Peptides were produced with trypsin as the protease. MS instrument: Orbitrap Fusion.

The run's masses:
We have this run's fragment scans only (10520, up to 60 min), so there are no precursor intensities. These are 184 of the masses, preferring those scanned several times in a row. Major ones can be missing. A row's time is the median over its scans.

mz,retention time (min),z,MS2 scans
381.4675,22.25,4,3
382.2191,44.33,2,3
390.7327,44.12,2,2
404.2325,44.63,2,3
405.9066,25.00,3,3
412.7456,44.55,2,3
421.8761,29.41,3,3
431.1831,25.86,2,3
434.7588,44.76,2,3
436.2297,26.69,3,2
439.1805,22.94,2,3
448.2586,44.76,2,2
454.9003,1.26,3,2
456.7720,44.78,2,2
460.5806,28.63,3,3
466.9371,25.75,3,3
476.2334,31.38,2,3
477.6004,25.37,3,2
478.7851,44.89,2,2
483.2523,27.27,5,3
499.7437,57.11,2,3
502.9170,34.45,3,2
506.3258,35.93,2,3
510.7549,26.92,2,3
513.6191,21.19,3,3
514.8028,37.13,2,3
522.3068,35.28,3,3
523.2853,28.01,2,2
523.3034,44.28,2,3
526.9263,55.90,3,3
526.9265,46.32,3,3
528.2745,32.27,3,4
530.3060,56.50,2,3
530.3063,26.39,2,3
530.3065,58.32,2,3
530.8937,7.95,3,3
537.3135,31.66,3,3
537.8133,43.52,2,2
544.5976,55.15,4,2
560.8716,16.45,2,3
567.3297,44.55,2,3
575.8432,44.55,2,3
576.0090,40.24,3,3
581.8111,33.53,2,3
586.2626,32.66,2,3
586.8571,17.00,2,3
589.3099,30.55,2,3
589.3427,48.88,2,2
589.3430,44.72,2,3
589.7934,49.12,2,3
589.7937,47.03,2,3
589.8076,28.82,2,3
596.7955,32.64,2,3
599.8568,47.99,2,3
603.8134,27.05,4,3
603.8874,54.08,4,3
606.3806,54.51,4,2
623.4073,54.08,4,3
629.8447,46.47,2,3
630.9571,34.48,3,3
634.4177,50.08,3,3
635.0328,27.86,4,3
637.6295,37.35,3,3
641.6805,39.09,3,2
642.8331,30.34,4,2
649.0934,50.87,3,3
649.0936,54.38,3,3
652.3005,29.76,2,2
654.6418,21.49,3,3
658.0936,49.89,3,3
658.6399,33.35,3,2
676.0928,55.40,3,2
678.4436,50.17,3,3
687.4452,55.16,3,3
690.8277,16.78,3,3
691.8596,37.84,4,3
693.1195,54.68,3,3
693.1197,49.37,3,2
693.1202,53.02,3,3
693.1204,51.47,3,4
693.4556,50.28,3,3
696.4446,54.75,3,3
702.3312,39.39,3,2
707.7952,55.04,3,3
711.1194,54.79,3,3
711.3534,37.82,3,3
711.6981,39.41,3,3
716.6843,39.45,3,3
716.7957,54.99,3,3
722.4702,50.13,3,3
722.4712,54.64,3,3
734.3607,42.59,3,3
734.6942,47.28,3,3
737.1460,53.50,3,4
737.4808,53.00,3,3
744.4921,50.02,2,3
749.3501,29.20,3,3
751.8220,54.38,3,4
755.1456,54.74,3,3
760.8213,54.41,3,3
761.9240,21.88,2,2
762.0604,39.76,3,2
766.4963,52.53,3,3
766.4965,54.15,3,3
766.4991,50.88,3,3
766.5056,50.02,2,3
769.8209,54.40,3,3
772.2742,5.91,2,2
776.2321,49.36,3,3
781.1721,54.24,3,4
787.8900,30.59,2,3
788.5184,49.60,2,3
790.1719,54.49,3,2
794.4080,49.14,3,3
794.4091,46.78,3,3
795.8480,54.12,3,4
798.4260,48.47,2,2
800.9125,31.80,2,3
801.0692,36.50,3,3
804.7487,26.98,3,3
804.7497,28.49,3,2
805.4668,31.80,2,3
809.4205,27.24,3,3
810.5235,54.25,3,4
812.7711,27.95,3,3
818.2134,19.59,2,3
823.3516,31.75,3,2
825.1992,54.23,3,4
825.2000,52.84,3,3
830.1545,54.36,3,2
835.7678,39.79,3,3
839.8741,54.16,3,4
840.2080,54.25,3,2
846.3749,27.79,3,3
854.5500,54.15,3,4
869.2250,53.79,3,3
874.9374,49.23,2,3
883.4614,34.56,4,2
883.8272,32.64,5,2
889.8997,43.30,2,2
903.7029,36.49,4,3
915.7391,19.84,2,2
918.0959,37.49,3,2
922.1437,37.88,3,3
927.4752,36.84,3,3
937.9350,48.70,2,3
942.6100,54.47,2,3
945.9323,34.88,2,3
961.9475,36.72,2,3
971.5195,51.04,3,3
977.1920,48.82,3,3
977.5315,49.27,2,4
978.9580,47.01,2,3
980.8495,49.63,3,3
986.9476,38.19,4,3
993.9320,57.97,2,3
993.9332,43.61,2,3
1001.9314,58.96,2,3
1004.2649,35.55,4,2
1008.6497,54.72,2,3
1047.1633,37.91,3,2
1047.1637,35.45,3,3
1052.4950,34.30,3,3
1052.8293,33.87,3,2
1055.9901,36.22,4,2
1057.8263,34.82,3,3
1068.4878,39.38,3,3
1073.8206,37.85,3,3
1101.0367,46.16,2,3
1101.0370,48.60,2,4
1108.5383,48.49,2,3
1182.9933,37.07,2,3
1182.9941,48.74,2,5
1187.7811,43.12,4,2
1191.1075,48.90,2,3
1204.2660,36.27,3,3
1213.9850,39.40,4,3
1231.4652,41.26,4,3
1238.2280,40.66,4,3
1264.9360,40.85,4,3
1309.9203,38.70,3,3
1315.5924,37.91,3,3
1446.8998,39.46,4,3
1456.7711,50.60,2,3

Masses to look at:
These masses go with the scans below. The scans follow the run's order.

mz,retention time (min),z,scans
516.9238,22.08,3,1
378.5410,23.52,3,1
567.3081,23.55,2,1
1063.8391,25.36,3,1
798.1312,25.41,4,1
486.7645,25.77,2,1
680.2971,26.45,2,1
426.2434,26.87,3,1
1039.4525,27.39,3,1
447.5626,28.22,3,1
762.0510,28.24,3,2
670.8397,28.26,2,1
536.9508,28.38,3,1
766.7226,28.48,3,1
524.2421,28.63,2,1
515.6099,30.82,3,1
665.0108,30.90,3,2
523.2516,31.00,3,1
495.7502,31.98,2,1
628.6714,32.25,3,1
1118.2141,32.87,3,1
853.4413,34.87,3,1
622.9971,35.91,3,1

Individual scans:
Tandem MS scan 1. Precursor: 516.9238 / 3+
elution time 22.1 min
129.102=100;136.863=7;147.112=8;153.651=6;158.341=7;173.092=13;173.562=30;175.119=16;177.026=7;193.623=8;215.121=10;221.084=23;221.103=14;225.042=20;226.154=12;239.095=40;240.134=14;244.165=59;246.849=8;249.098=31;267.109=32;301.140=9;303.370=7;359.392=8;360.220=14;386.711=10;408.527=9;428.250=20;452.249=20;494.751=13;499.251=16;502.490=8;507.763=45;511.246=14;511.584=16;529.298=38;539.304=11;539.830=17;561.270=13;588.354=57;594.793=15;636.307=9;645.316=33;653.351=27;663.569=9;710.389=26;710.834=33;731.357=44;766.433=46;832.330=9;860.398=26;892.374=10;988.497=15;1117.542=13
Possible sequences:
#1 KMTAEKESDTPSPK (99%)
Peaks accounted for: 147.11 y_1+, 244.17 y_2+, 428.25 y_4+, 529.30 y_5+, 731.36 y_7+, 860.40 y_8+, 988.50 y_9+, 494.75 y_9++, 1117.54 y_10+, 594.79 y_11++, 645.32 y_12++, 710.83 y_13++, 561.27 b_5+, 129.10 y_1-H2O+, 226.15 y_2-H2O+, 636.31 y_12-H2O++, 511.25 parent-NH3+++, 511.58 parent-NH3+++ iso1

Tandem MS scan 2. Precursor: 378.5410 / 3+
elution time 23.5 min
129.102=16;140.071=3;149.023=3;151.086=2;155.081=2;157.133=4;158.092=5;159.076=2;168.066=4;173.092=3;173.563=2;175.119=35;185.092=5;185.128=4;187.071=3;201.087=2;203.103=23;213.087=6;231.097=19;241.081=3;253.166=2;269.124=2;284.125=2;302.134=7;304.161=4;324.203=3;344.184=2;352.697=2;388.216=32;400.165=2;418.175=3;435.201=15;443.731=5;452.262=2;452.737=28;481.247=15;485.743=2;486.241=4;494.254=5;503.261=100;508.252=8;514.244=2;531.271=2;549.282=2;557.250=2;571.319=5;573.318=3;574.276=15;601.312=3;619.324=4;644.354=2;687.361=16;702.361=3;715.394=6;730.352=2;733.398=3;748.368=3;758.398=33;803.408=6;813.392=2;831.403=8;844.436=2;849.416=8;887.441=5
Possible sequences:
#1 KTEALRMER (50%)
#2 KTEAIRMER (50%)
Peaks accounted for (first sequence): 175.12 y_1+, 304.16 y_2+, 435.20 y_3+, 352.70 y_5++, 388.22 y_6++, 452.74 y_7++, 503.26 y_8++, 158.09 y_1-NH3+, 418.18 y_3-NH3+, 574.28 y_4-NH3+, 687.36 y_5-NH3+, 344.18 y_5-NH3++, 758.40 y_6-NH3+, 887.44 y_7-NH3+, 443.73 y_7-H2O++, 494.25 y_8-H2O++, 157.13 int(AL-CO), 173.09 int(EA-CO), 185.13 int(AL), 201.09 int(EA), 203.10 int(TE-CO), 213.09 int(TE-H2O), 231.10 int(TE), 284.13 int(TEA-H2O), 302.13 int(TEA)

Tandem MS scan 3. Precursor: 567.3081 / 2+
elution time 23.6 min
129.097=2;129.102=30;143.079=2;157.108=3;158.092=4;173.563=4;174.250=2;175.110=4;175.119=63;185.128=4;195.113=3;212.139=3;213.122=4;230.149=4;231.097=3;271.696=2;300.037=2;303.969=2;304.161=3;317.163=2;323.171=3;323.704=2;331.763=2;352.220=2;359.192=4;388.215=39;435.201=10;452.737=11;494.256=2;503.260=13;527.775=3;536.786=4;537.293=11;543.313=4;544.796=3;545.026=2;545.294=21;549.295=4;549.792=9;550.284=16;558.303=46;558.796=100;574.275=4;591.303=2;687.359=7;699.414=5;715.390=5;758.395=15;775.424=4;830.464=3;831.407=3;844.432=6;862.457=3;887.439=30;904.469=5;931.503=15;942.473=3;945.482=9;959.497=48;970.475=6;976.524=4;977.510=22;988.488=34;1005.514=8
Possible sequences:
#1 KTEALRMER (50%)
#2 KTEAIRMER (50%)
Peaks accounted for (first sequence): 175.12 y_1+, 304.16 y_2+, 435.20 y_3+, 591.30 y_4+, 775.42 y_6+, 388.22 y_6++, 904.47 y_7+, 452.74 y_7++, 1005.51 y_8+, 503.26 y_8++, 230.15 b_2+, 359.19 b_3+, 543.31 b_5+, 699.41 b_6+, 959.50 b_8+, 157.11 y_1-H2O+, 158.09 y_1-NH3+, 574.28 y_4-NH3+, 687.36 y_5-NH3+, 758.40 y_6-NH3+, 887.44 y_7-NH3+, 988.49 y_8-NH3+, 494.26 y_8-H2O++, 212.14 b_2-H2O+, 213.12 b_2-NH3+, 942.47 b_8-NH3+, 931.50 a_8+, 558.30 parent-H2O++, 558.80 parent-NH3++, 185.13 int(AL), 231.10 int(TE)

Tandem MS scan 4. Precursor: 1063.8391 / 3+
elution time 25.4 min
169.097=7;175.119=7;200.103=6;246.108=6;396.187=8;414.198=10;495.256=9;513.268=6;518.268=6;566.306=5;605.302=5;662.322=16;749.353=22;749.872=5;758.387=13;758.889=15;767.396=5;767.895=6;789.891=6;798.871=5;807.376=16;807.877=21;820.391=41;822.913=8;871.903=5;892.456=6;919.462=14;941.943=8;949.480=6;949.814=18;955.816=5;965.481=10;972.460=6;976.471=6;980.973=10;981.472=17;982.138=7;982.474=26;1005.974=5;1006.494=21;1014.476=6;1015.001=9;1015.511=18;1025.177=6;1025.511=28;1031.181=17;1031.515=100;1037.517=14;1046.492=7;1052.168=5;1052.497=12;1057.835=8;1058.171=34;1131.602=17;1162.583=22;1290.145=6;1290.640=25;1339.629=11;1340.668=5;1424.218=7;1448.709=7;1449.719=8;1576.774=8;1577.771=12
Possible sequences:
#1 SGTPAVGAHRKS(+79.97)PTADQGTQVGSVASGSSQQR (75%)
#2 anything else (25%)
Peaks accounted for: 175.12 y_1+, 518.27 y_4+, 605.30 y_5+, 662.32 y_6+, 749.35 y_7+, 820.39 y_8+, 919.46 y_9+, 1006.49 y_10+, 1162.58 y_12+, 1290.64 y_13+, 1448.71 y_15+, 1576.77 y_16+, 980.97 y_20++, 982.14 y_29+++, 246.11 b_3+, 414.20 b_5+, 513.27 b_6+, 807.38 b_16++, 1014.48 b_20++, 1046.49 y_11-NH3+, 972.46 y_20-NH3++, 1290.15 y_26-H3PO4++, 396.19 b_5-H2O+, 495.26 b_6-H2O+, 1131.60 b_12-H3PO4+, 566.31 b_12-H3PO4++, 758.39 b_16-H3PO4++, 798.87 b_16-NH3++, 965.48 b_20-H3PO4++, 1031.18 parent-H3PO4+++, 1057.84 parent-H2O+++, 1058.17 parent-NH3+++, 169.10 int(PA), 758.89 b_16-H3PO4++ iso1, 807.88 b_16++ iso1, 981.47 y_20++ iso1, 1449.72 y_15+ iso1, 1577.77 y_16+ iso1

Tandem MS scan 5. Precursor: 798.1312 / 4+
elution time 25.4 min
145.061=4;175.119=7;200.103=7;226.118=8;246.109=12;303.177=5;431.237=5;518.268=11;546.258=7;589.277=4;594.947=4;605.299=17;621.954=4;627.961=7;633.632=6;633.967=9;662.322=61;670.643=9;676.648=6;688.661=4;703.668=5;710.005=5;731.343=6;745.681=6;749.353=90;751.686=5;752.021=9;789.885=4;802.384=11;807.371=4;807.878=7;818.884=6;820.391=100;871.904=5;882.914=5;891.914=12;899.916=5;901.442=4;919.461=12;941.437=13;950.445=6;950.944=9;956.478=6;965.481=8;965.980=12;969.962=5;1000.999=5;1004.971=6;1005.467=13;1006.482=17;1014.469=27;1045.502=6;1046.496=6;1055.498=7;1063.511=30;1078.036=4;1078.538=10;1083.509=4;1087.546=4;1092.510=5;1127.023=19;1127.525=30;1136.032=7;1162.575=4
Possible sequences:
#1 SGTPAVGAHRKS(+79.97)PTADQGTQVGSVASGSSQQR (85%)
#2 SGTPAVGAHRKSPT(+79.97)ADQGTQVGSVASGSSQQR (5%)
Peaks accounted for (first sequence): 175.12 y_1+, 303.18 y_2+, 431.24 y_3+, 518.27 y_4+, 605.30 y_5+, 662.32 y_6+, 749.35 y_7+, 820.39 y_8+, 919.46 y_9+, 1006.48 y_10+, 1063.51 y_11+, 1162.58 y_12+, 145.06 b_2+, 246.11 b_3+, 807.37 b_16++, 899.92 b_18++, 950.45 b_19++, 633.97 b_19+++, 1014.47 b_20++, 676.65 b_20+++, 1092.51 b_22++, 1136.03 b_23++, 731.34 y_7-H2O+, 802.38 y_8-H2O+, 901.44 y_9-H2O+, 1045.50 y_11-H2O+, 1046.50 y_11-NH3+, 941.44 b_19-H2O++, 965.48 b_20-H3PO4++, 1005.47 b_20-H2O++, 1055.50 b_21-NH3++, 1083.51 b_22-H2O++, 1127.02 b_23-H2O++, 1127.53 b_23-NH3++, 807.88 b_16++ iso1, 950.94 b_19++ iso1, 965.98 b_20-H3PO4++ iso1

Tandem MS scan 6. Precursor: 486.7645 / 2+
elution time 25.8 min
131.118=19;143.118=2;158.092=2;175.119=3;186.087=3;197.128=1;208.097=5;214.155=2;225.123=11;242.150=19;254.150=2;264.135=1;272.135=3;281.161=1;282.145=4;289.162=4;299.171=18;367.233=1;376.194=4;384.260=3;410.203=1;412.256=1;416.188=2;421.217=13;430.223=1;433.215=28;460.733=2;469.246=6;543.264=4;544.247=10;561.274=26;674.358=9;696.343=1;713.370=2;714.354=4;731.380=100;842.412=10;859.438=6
Possible sequences:
#1 LQGLQGSGGR (99%)
Peaks accounted for: 175.12 y_1+, 289.16 y_3+, 376.19 y_4+, 433.22 y_5+, 561.27 y_6+, 674.36 y_7+, 731.38 y_8+, 859.44 y_9+, 430.22 y_9++, 242.15 b_2+, 299.17 b_3+, 412.26 b_4+, 158.09 y_1-NH3+, 272.14 y_3-NH3+, 416.19 y_5-NH3+, 543.26 y_6-H2O+, 544.25 y_6-NH3+, 713.37 y_8-H2O+, 714.35 y_8-NH3+, 842.41 y_9-NH3+, 421.22 y_9-H2O++, 225.12 b_2-NH3+, 281.16 b_3-H2O+, 282.15 b_3-NH3+, 214.16 a_2+, 384.26 a_4+, 186.09 int(QG)

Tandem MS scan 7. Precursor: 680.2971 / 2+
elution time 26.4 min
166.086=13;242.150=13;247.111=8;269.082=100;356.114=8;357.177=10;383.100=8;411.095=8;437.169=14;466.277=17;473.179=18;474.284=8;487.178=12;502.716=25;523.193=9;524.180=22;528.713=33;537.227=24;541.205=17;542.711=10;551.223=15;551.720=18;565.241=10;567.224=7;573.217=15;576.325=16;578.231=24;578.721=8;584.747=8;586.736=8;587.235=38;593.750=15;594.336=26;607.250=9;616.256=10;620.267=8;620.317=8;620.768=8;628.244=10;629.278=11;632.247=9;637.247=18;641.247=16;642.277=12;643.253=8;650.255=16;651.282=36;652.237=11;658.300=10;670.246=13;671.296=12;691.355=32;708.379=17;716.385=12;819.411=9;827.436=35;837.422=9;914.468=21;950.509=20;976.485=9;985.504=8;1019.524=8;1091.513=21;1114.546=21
Possible sequences:
#1 LQDLENQYRK plus an iron(III) ion in place of three protons (+52.911 Da), site not determined (90%)
Peaks accounted for: 466.28 y_3+, 594.34 y_4+, 708.38 y_5+, 837.42 y_6+, 950.51 y_7+, 242.15 b_2+, 607.25 b_9++, 576.33 y_4-H2O+, 691.36 y_5-NH3+, 819.41 y_6-H2O+, 671.30 parent-H2O++

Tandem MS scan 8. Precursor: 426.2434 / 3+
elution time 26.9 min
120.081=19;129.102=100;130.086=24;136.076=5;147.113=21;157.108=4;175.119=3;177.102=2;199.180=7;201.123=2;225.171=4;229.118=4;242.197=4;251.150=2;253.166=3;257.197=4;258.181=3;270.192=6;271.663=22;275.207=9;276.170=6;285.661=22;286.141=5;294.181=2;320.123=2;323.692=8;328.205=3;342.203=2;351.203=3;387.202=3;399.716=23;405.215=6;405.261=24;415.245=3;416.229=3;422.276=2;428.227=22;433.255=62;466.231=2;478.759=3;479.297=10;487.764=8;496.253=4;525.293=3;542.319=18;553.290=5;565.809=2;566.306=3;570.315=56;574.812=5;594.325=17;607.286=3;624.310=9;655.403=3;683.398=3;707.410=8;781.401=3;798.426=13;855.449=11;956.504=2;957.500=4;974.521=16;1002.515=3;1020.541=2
Possible sequences:
#1 RLYHLDGFKK (99%)
Peaks accounted for: 147.11 y_1+, 275.21 y_2+, 422.28 y_3+, 479.30 y_4+, 594.33 y_5+, 707.41 y_6+, 270.19 b_2+, 433.26 b_3+, 570.32 b_4+, 285.66 b_4++, 683.40 b_5+, 342.20 b_5++, 798.43 b_6+, 399.72 b_6++, 855.45 b_7+, 428.23 b_7++, 1002.52 b_8+, 565.81 b_9++, 129.10 y_1-H2O+, 130.09 y_1-NH3+, 257.20 y_2-H2O+, 258.18 y_2-NH3+, 253.17 b_2-NH3+, 415.25 b_3-H2O+, 416.23 b_3-NH3+, 553.29 b_4-NH3+, 781.40 b_6-NH3+, 242.20 a_2+, 405.26 a_3+, 542.32 a_4+, 655.40 a_5+, 974.52 a_8+, 201.12 int(LD-CO), 229.12 int(LD), 251.15 int(HL), 276.17 int(FK), 286.14 int(LDG), 320.12 int(DGF), 120.08 Imm-F, 136.08 Imm-Y, 566.31 b_9++ iso1

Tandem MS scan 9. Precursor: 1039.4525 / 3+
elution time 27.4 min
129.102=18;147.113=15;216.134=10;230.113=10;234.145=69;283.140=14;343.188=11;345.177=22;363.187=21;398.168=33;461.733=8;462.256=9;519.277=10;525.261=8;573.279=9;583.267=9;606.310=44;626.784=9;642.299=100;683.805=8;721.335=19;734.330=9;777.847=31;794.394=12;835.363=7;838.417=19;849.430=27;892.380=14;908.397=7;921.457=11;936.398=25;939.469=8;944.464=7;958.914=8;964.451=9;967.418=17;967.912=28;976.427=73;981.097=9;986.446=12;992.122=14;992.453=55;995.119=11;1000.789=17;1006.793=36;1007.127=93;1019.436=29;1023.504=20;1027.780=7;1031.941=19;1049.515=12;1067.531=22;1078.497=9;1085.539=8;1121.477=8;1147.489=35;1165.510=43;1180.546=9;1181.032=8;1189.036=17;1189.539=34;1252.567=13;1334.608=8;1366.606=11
Possible sequences:
#1 WRETS(+79.97)PVTQPANDSTNSSNDKDSGVESK (98%)
Peaks accounted for: 147.11 y_1+, 234.15 y_2+, 363.19 y_3+, 462.26 y_4+, 519.28 y_5+, 606.31 y_6+, 721.34 y_7+, 849.43 y_8+, 964.45 y_9+, 1078.50 y_10+, 1252.57 y_12+, 626.78 y_12++, 1366.61 y_13+, 683.81 y_13++, 734.33 y_14++, 777.85 y_15++, 835.36 y_16++, 892.38 y_17++, 1189.04 y_23++, 343.19 b_2+, 573.28 b_4+, 936.40 b_7+, 1165.51 b_9+, 129.10 y_1-H2O+, 216.13 y_2-H2O+, 345.18 y_3-H2O+, 1031.94 y_20-NH3++, 642.30 b_5-H3PO4+, 838.42 b_7-H3PO4+, 939.47 b_8-H3PO4+, 1019.44 b_8-H2O+, 1067.53 b_9-H3PO4+, 1147.49 b_9-H2O+, 967.42 b_17-H2O++, 908.40 a_7+, 1006.79 parent-H3PO4+++, 230.11 int(TQ), 283.14 int(PAN), 398.17 int(PAND), 967.91 b_17-H2O++ iso1, 1007.13 parent-H3PO4+++ iso1, 1189.54 y_23++ iso1

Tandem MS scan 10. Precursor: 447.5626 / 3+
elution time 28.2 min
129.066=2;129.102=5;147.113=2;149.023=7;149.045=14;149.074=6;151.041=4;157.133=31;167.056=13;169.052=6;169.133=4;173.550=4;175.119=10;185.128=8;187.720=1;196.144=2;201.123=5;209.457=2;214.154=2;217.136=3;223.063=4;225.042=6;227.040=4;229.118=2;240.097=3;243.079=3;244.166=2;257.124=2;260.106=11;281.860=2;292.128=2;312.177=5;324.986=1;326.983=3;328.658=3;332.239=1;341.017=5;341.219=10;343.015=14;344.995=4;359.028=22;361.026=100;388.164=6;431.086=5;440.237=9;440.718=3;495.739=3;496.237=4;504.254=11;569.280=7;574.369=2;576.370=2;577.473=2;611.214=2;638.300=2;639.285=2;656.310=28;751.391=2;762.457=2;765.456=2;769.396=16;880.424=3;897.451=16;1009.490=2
Possible sequences:
#1 ALMQQISEQHR (99%)
Peaks accounted for: 175.12 y_1+, 312.18 y_2+, 440.24 y_3+, 569.28 y_4+, 656.31 y_5+, 328.66 y_5++, 769.40 y_6+, 897.45 y_7+, 185.13 b_2+, 638.30 y_5-H2O+, 639.29 y_5-NH3+, 751.39 y_6-H2O+, 880.42 y_7-NH3+, 440.72 y_7-NH3++, 504.25 y_8-H2O++, 157.13 a_2+, 388.16 int(MQQ)

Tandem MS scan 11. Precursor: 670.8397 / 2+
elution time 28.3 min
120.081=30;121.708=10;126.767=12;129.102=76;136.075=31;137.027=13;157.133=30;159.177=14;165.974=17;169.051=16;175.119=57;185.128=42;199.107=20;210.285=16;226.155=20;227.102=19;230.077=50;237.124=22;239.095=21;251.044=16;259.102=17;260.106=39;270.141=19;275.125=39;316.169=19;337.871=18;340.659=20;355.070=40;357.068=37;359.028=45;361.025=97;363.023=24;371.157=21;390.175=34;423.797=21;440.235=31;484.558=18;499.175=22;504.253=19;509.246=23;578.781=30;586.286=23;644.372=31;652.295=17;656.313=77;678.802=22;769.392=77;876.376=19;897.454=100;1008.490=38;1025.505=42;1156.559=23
Same neutral mass as scan 10, in a different charge state and at about the same time. Shared peaks include scan 10's b_2+, y_1+, y_3+, y_5+, y_6+ and y_7+.
Possible sequences:
#1 ALMQQISEQHR (99%)
Peaks accounted for: 175.12 y_1+, 440.24 y_3+, 656.31 y_5+, 769.39 y_6+, 897.45 y_7+, 1025.51 y_8+, 1156.56 y_9+, 578.78 y_9++, 185.13 b_2+, 316.17 b_3+, 1008.49 y_8-NH3+, 504.25 y_8-H2O++, 157.13 a_2+

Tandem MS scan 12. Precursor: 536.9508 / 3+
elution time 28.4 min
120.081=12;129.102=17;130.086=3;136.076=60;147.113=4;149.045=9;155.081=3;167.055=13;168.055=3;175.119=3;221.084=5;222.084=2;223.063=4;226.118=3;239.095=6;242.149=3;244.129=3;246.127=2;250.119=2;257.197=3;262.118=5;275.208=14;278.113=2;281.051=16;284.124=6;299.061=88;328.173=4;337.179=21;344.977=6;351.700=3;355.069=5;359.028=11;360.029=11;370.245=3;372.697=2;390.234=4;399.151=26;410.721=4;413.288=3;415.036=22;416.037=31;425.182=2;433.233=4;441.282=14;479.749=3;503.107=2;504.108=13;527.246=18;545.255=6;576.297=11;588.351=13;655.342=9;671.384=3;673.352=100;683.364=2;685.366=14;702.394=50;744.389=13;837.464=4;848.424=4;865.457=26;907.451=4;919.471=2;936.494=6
Possible sequences:
#1 KAGLAFNYAPGEDKK (99%)
Peaks accounted for: 147.11 y_1+, 275.21 y_2+, 390.23 y_3+, 576.30 y_5+, 673.35 y_6+, 337.18 y_6++, 744.39 y_7+, 372.70 y_7++, 907.45 y_8+, 370.25 b_4+, 441.28 b_5+, 588.35 b_6+, 702.39 b_7+, 351.70 b_7++, 865.46 b_8+, 433.23 b_8++, 936.49 b_9+, 129.10 y_1-H2O+, 130.09 y_1-NH3+, 257.20 y_2-H2O+, 655.34 y_6-H2O+, 328.17 y_6-H2O++, 120.08 b_3-H2O++, 685.37 b_7-NH3+, 848.42 b_8-NH3+, 919.47 b_9-NH3+, 413.29 a_5+, 837.46 a_8+, 155.08 int(PG), 226.12 int(APG), 242.15 int(AGL), 244.13 int(DK), 250.12 int(NY-CO), 262.12 int(FN), 278.11 int(NY), 284.12 int(PGE), 399.15 int(PGED), 425.18 int(FNY), 527.25 int(PGEDK), 136.08 Imm-Y

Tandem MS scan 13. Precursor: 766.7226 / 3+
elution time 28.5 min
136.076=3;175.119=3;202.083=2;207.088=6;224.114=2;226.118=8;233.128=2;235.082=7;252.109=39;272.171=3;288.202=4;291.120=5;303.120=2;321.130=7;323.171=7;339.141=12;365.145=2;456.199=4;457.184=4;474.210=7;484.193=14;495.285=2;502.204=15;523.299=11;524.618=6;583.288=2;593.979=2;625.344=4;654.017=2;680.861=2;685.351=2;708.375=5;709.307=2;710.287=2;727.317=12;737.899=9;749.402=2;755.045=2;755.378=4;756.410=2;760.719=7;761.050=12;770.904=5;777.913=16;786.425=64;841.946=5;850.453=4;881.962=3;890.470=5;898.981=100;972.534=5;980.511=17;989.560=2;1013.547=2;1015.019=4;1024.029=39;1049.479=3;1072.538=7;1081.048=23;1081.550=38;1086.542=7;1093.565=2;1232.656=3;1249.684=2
Possible sequences:
#1 HNSYPQPPQPYPAQR(+14.02)PPGPR (85%)
#2 anything else (15%)
Peaks accounted for: 175.12 y_1+, 272.17 y_2+, 523.30 y_5+, 989.56 y_9+, 495.29 y_9++, 1249.68 y_11+, 625.34 y_11++, 737.90 y_13++, 786.43 y_14++, 850.45 y_15++, 898.98 y_16++, 980.51 y_17++, 1024.03 y_18++, 1081.05 y_19++, 252.11 b_2+, 339.14 b_3+, 502.20 b_4+, 727.32 b_6+, 1049.48 b_9+, 972.53 y_9-NH3+, 1232.66 y_11-NH3+, 680.86 y_12-NH3++, 777.91 y_14-NH3++, 841.95 y_15-NH3++, 890.47 y_16-NH3++, 1015.02 y_18-H2O++, 1072.54 y_19-NH3++, 235.08 b_2-NH3+, 321.13 b_3-H2O+, 484.19 b_4-H2O+, 709.31 b_6-H2O+, 710.29 b_6-NH3+, 224.11 a_2+, 474.21 a_4+, 760.72 parent-H2O+++, 761.05 parent-NH3+++, 202.08 int(NS), 226.12 int(PQ), 323.17 int(PQP), 365.15 int(NSY), 583.29 int(PPQPY), 136.08 Imm-Y, 1081.55 y_19++ iso1

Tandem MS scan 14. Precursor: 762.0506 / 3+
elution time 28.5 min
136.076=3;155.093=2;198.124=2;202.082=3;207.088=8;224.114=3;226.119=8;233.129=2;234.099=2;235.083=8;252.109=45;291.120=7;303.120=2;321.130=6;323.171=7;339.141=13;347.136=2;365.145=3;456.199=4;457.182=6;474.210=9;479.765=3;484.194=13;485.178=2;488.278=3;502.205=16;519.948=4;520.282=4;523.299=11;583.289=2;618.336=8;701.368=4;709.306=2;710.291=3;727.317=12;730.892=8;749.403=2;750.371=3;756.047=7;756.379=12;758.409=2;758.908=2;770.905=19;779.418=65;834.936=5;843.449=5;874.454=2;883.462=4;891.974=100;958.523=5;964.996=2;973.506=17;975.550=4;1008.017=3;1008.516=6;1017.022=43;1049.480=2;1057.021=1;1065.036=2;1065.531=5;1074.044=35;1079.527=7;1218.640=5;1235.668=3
Compared with scan 13, the neutral mass is about 14.02 Da lighter. Recurring here: that scan's b_2+, b_3+, b_4+, b_6+, b_9+ and y_5+. Shifted by that mass, divided by the ion's charge: that scan's y_9+ to 975.55, y_9++ to 488.28, y_11+ to 1235.67, y_11++ to 618.34, y_13++ to 730.89.
Possible sequences:
#1 HNSYPQPPQPYPAQRPPGPR (99%)
Peaks accounted for: 523.30 y_5+, 975.55 y_9+, 488.28 y_9++, 1235.67 y_11+, 618.34 y_11++, 730.89 y_13++, 779.42 y_14++, 843.45 y_15++, 891.97 y_16++, 973.51 y_17++, 1017.02 y_18++, 1074.04 y_19++, 252.11 b_2+, 339.14 b_3+, 502.21 b_4+, 727.32 b_6+, 1049.48 b_9+, 958.52 y_9-NH3+, 479.77 y_9-NH3++, 1218.64 y_11-NH3+, 770.91 y_14-NH3++, 834.94 y_15-NH3++, 883.46 y_16-NH3++, 965.00 y_17-NH3++, 1008.02 y_18-H2O++, 1008.52 y_18-NH3++, 1065.04 y_19-H2O++, 1065.53 y_19-NH3++, 234.10 b_2-H2O+, 235.08 b_2-NH3+, 321.13 b_3-H2O+, 484.19 b_4-H2O+, 485.18 b_4-NH3+, 709.31 b_6-H2O+, 710.29 b_6-NH3+, 224.11 a_2+, 474.21 a_4+, 756.05 parent-H2O+++, 756.38 parent-NH3+++, 198.12 int(PQ-CO), 202.08 int(NS), 226.12 int(PQ), 323.17 int(PQP), 347.14 int(NSY-H2O), 365.15 int(NSY), 583.29 int(PPQPY), 136.08 Imm-Y

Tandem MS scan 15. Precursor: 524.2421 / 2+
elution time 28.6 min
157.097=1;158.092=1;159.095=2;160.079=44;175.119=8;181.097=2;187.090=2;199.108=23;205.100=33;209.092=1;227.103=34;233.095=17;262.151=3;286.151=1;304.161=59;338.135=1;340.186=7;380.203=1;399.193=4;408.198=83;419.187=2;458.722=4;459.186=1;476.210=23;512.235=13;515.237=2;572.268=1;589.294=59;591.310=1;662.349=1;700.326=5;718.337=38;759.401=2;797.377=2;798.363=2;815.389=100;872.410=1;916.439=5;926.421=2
Possible sequences:
#1 MTPDLADER (99%)
Peaks accounted for: 175.12 y_1+, 304.16 y_2+, 419.19 y_3+, 718.34 y_6+, 815.39 y_7+, 408.20 y_7++, 916.44 y_8+, 458.72 y_8++, 233.10 b_2+, 158.09 y_1-NH3+, 286.15 y_2-H2O+, 700.33 y_6-H2O+, 797.38 y_7-H2O+, 798.36 y_7-NH3+, 399.19 y_7-H2O++, 205.10 a_2+, 515.24 parent-H2O++, 181.10 int(TP-H2O), 199.11 int(TP), 512.24 int(PDLAD)

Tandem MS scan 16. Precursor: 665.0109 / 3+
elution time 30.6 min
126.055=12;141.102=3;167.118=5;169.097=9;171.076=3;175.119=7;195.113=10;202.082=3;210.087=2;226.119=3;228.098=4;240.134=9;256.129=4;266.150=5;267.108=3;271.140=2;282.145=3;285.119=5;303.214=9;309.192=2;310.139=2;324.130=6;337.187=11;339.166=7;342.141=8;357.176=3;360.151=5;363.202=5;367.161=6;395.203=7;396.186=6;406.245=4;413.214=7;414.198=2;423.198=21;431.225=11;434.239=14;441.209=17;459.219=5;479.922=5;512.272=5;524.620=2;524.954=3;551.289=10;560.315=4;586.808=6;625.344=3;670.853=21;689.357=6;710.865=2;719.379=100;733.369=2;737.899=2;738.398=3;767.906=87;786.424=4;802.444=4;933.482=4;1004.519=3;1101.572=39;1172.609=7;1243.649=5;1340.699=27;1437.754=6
Possible sequences:
#1 GGSTGVPPPAAPAMIEQEKR (99%)
Peaks accounted for: 175.12 y_1+, 303.21 y_2+, 560.32 y_4+, 689.36 y_5+, 802.44 y_6+, 933.48 y_7+, 1004.52 y_8+, 1101.57 y_9+, 551.29 y_9++, 1172.61 y_10+, 586.81 y_10++, 1243.65 y_11+, 1340.70 y_12+, 670.85 y_12++, 1437.75 y_13+, 719.38 y_13++, 767.91 y_14++, 202.08 b_3+, 360.15 b_5+, 459.22 b_6+, 710.87 y_13-NH3++, 285.12 b_4-H2O+, 342.14 b_5-H2O+, 441.21 b_6-H2O+, 431.23 a_6+, 141.10 int(PA-CO), 167.12 int(PP-CO), 169.10 int(PA), 195.11 int(PP), 240.13 int(PAA), 266.15 int(PPA), 337.19 int(PPAA), 363.20 int(PPPA), 434.24 int(PPPAA)

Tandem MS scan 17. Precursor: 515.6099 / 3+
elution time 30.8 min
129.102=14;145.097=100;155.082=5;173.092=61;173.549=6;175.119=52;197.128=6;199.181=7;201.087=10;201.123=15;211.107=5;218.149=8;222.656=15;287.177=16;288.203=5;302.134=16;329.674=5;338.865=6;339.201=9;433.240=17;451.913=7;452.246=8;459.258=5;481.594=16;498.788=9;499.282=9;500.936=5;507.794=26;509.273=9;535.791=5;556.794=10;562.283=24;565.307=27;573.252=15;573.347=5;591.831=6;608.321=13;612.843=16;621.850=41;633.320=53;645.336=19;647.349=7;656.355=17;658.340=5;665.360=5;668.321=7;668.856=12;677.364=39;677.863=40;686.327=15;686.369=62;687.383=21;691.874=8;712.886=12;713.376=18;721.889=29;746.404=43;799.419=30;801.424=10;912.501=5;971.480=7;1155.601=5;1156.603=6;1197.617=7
Possible sequences:
#1 GKEEE(+14.02)VILAESQAK (10%)
#2 GKEE(+14.02)EVILAESQAK (10%)
#3 GKE(+14.02)EEVILAESQAK (10%)
#4 anything else (70%)
Peaks accounted for (first sequence): 218.15 y_2+, 433.24 y_4+, 562.28 y_5+, 633.32 y_6+, 746.40 y_7+, 799.42 b_7+, 912.50 b_8+, 556.79 b_10++, 129.10 y_1-H2O+, 201.12 y_2-NH3+, 668.32 b_6-H2O+

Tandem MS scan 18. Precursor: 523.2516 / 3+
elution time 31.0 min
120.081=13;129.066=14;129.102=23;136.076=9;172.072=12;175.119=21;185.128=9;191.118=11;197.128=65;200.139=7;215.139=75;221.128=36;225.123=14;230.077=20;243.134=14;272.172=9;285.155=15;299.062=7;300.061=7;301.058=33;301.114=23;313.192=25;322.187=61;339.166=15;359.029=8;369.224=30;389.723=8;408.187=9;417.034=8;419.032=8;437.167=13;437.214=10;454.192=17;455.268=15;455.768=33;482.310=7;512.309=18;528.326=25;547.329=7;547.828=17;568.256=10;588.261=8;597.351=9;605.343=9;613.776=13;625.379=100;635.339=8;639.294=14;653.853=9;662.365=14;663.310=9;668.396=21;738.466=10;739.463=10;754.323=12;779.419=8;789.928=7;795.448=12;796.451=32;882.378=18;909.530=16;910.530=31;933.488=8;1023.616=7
Possible sequences:
#1 EIVTDKQDAMDFR (99%)
Peaks accounted for: 175.12 y_1+, 322.19 y_2+, 437.21 y_3+, 568.26 y_4+, 639.29 y_5+, 754.32 y_6+, 882.38 y_7+, 613.78 y_10++, 663.31 y_11++, 243.13 b_2+, 225.12 b_2-H2O+, 215.14 a_2+, 120.08 Imm-F
Another precursor seems to contribute: ELNDALGNLPPQKR/3 at m/z 522.29, with 528.33 y_4+, 625.38 y_5+, 738.47 y_6+, 909.53 y_8+

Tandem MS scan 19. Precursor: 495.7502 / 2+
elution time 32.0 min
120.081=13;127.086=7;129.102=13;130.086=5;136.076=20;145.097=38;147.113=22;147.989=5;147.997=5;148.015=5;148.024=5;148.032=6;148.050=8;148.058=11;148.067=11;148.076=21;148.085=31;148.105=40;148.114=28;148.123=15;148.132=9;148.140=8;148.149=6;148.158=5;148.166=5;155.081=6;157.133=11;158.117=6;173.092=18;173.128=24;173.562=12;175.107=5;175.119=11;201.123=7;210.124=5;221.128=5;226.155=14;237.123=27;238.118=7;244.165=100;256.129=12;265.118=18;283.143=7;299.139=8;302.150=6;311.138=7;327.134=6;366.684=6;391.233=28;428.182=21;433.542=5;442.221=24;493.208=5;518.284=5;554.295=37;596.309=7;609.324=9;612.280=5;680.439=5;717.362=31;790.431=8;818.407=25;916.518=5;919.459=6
Possible sequences:
#1 ATTYYFPK (99%)
Peaks accounted for: 147.11 y_1+, 244.17 y_2+, 391.23 y_3+, 554.30 y_4+, 717.36 y_5+, 818.41 y_6+, 919.46 y_7+, 173.09 b_2+, 129.10 y_1-H2O+, 130.09 y_1-NH3+, 226.16 y_2-H2O+, 155.08 b_2-H2O+, 256.13 b_3-H2O+, 145.10 a_2+, 237.12 int(TY-CO), 265.12 int(TY), 283.14 int(YF-CO), 299.14 int(YY-CO), 311.14 int(YF), 327.13 int(YY), 428.18 int(TYY), 120.08 Imm-F, 136.08 Imm-Y

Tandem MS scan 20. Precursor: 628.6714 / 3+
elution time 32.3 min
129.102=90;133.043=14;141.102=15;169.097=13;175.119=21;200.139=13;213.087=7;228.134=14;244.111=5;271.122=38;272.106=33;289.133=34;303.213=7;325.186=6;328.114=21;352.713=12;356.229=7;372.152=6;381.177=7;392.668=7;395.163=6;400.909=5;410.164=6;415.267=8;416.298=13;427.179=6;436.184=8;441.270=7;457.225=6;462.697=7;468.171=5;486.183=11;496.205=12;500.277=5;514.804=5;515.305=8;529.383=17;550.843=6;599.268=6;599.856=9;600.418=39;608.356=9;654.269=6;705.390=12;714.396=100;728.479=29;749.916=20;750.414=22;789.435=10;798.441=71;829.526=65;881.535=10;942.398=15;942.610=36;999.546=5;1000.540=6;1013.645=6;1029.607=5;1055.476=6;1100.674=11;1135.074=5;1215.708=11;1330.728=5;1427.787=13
Possible sequences:
#1 C(+57.02)KPAPDDSALTQALLKR (98%)
Peaks accounted for: 175.12 y_1+, 303.21 y_2+, 416.30 y_3+, 529.38 y_4+, 600.42 y_5+, 728.48 y_6+, 829.53 y_7+, 415.27 y_7++, 942.61 y_8+, 1013.65 y_9+, 1100.67 y_10+, 550.84 y_10++, 1215.71 y_11+, 608.36 y_11++, 1330.73 y_12+, 1427.79 y_13+, 714.40 y_13++, 749.92 y_14++, 500.28 y_14+++, 798.44 y_15++, 289.13 b_2+, 457.23 b_4+, 392.67 b_7++, 436.18 b_8++, 942.40 b_9+, 1055.48 b_10+, 200.14 y_3-NH3++, 356.23 y_6-NH3++, 705.39 y_13-H2O++, 789.44 y_15-H2O++, 271.12 b_2-H2O+, 272.11 b_2-NH3+, 427.18 b_8-H2O++, 462.70 b_9-H2O++, 133.04 a_1+, 141.10 int(PA-CO), 169.10 int(PA), 213.09 int(PD), 328.11 int(PDD), 381.18 int(PAPD), 486.18 int(PDDSA), 496.21 int(PAPDD), 599.27 int(PDDSAL), 750.41 y_14++ iso1

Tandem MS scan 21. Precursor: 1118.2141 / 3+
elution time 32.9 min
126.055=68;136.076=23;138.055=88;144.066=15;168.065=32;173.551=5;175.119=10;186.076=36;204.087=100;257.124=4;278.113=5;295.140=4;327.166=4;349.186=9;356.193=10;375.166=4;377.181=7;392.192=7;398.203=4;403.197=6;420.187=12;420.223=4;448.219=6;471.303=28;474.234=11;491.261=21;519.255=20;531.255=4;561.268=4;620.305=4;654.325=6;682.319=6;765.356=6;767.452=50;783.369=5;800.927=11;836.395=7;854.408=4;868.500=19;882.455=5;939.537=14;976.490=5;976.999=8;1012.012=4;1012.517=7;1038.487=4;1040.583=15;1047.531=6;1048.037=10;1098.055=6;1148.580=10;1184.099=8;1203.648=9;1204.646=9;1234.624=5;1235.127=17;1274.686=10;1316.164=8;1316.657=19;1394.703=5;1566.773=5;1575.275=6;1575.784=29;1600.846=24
Possible sequences:
#1 AAYGGVYTATTAATSYPTQAYTATPAQPAKR and O-linked sugar of composition HexNAc1 (+203.079 Da), position not fixed by the fragments (90%)
Peaks accounted for: 175.12 y_1+, 471.30 y_4+, 767.45 y_7+, 868.50 y_8+, 939.54 y_9+, 1040.58 y_10+, 1203.65 y_11+, 1274.69 y_12+, 1600.85 y_15+, 800.93 y_15++, 882.46 y_16++, 976.49 y_18++, 1012.01 y_19++, 1047.53 y_20++, 1098.06 y_21++, 1148.58 y_22++, 1184.10 y_23++, 1234.62 y_24++, 1316.16 y_25++, 420.19 b_5+, 519.26 b_6+, 682.32 b_7+, 783.37 b_8+, 854.41 b_9+, 765.36 b_8-H2O+, 836.40 b_9-H2O+, 1038.49 b_11-H2O+, 392.19 a_5+, 491.26 a_6+, 654.33 a_7+, 138.06 oxonium HexNAc fragment, 144.07 oxonium HexNAc fragment, 168.07 oxonium HexNAc-2H2O, 186.08 oxonium HexNAc-H2O, 204.09 oxonium HexNAc, 1575.28 Y0++, 278.11 int(YGG), 327.17 int(PTQ), 377.18 int(YGGV), 398.20 int(PTQA), 561.27 int(PTQAY), 136.08 Imm-Y, 977.00 y_18++ iso1, 1012.52 y_19++ iso1, 1048.04 y_20++ iso1, 1204.65 y_11+ iso1, 1316.66 y_25++ iso1

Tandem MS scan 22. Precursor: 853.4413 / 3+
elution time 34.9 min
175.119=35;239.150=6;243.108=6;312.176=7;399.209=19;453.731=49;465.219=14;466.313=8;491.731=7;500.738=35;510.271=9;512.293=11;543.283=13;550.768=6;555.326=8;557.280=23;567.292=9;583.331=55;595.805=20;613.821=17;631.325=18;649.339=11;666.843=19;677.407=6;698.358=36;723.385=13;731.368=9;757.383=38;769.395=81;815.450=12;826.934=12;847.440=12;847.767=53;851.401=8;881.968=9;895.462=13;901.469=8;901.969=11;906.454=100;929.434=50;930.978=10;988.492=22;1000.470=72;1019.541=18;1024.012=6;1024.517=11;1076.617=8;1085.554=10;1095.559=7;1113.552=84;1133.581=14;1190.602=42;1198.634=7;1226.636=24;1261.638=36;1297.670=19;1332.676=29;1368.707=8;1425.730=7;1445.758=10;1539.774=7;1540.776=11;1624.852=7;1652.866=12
Possible sequences:
#1 VRDLASDGDALLAAGNLHADALSHR (99%)
Peaks accounted for: 175.12 y_1+, 312.18 y_2+, 399.21 y_3+, 512.29 y_4+, 583.33 y_5+, 698.36 y_6+, 769.40 y_7+, 906.45 y_8+, 453.73 y_8++, 1019.54 y_9+, 510.27 y_9++, 1133.58 y_10+, 567.29 y_10++, 1190.60 y_11+, 595.81 y_11++, 1261.64 y_12+, 631.33 y_12++, 1332.68 y_13+, 666.84 y_13++, 1445.76 y_14+, 723.39 y_14++, 815.45 y_16++, 901.47 y_18++, 555.33 b_5+, 757.38 b_7+, 929.43 b_9+, 465.22 b_9++, 1000.47 b_10+, 500.74 b_10++, 1113.55 b_11+, 557.28 b_11++, 1226.64 b_12+, 613.82 b_12++, 1297.67 b_13+, 649.34 b_13++, 1368.71 b_14+, 1425.73 b_15+, 1539.77 b_16+, 1652.87 b_17+, 826.93 b_17++, 895.46 b_18++, 930.98 b_19++, 988.49 b_20++, 1024.01 b_21++, 1085.55 y_22-H2O++, 239.15 b_2-NH3+, 491.73 b_10-H2O++, 1198.63 a_12+, 847.44 parent-H2O+++, 847.77 parent-NH3+++, 243.11 int(AGN), 901.97 y_18++ iso1, 1024.52 b_21++ iso1, 1540.78 b_16+ iso1

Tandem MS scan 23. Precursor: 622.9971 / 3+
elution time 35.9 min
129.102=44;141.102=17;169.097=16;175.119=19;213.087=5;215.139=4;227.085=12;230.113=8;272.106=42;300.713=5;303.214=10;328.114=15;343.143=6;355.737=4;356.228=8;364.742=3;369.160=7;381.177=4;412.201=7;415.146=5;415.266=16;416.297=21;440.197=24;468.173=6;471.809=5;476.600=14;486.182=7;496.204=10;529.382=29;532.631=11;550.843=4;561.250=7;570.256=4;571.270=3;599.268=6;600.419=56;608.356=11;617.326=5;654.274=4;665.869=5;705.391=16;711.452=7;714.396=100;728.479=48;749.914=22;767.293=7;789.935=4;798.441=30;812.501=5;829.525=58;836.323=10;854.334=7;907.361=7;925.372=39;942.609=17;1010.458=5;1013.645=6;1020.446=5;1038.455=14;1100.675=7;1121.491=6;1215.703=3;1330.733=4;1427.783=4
Against scan 20, this peptide measures about 17.02 Da lighter. Shared peaks include scan 20's y_10++, y_11+, y_11++, y_12+, y_13+, y_13++, y_14++ and y_15++. Shifted by that mass: that scan's b_2+ to 272.11, b_4+ to 440.20, b_9+ to 925.37, b_10+ to 1038.46.
Possible sequences:
#1 C(+39.99)KPAPDDSALTQALLKR (75%)
#2 anything else (25%)
Peaks accounted for: 175.12 y_1+, 303.21 y_2+, 416.30 y_3+, 529.38 y_4+, 600.42 y_5+, 300.71 y_5++, 728.48 y_6+, 364.74 y_6++, 829.53 y_7+, 415.27 y_7++, 942.61 y_8+, 471.81 y_8++, 1013.65 y_9+, 1100.68 y_10+, 550.84 y_10++, 1215.70 y_11+, 608.36 y_11++, 1330.73 y_12+, 665.87 y_12++, 1427.78 y_13+, 714.40 y_13++, 749.91 y_14++, 798.44 y_15++, 532.63 y_15+++, 272.11 b_2+, 369.16 b_3+, 440.20 b_4+, 854.33 b_8+, 925.37 b_9+, 1038.46 b_10+, 570.26 b_11++, 711.45 y_6-NH3+, 356.23 y_6-NH3++, 812.50 y_7-NH3+, 705.39 y_13-H2O++, 789.94 y_15-NH3++, 836.32 b_8-H2O+, 907.36 b_9-H2O+, 1020.45 b_10-H2O+, 1121.49 b_11-H2O+, 561.25 b_11-H2O++, 412.20 a_4+, 1010.46 a_10+, 617.33 parent-NH3+++, 141.10 int(PA-CO), 169.10 int(PA), 213.09 int(PD), 215.14 int(LT), 230.11 int(TQ), 328.11 int(PDD), 381.18 int(PAPD), 415.15 int(PDDS), 486.18 int(PDDSA), 496.20 int(PAPDD), 599.27 int(PDDSAL)

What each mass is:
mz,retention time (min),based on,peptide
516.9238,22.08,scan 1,KMTAEKESDTPSPK
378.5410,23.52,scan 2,KTEALRMER (I or L uncertain)
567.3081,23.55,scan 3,KTEALRMER (I or L uncertain)
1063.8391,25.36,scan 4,SGTPAVGAHRKS(+79.97)PTADQGTQVGSVASGSSQQR (uncertain)
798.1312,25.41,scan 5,SGTPAVGAHRKS(+79.97)PTADQGTQVGSVASGSSQQR (site uncertain)
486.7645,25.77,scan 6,LQGLQGSGGR
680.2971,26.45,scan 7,LQDLENQYRK + an iron(III) ion in place of three protons (+52.911 Da) (site open)
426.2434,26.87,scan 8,RLYHLDGFKK
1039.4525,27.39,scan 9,WRETS(+79.97)PVTQPANDSTNSSNDKDSGVESK
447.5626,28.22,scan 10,ALMQQISEQHR
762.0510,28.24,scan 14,HNSYPQPPQPYPAQRPPGPR
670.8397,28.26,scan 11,ALMQQISEQHR
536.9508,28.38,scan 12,KAGLAFNYAPGEDKK
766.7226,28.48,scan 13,HNSYPQPPQPYPAQR(+14.02)PPGPR
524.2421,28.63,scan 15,MTPDLADER
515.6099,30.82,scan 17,GKEEE(+14.02)VILAESQAK (only a guess)
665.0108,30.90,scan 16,GGSTGVPPPAAPAMIEQEKR
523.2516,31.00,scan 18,EIVTDKQDAMDFR
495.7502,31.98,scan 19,ATTYYFPK
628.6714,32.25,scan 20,C(+57.02)KPAPDDSALTQALLKR
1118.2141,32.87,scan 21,"AAYGGVYTATTAATSYPTQAYTATPAQPAKR, carrying O-linked sugar of composition HexNAc1 (+203.079 Da) at an undetermined site"
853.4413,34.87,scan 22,VRDLASDGDALLAAGNLHADALSHR
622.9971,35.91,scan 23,C(+39.99)KPAPDDSALTQALLKR (uncertain)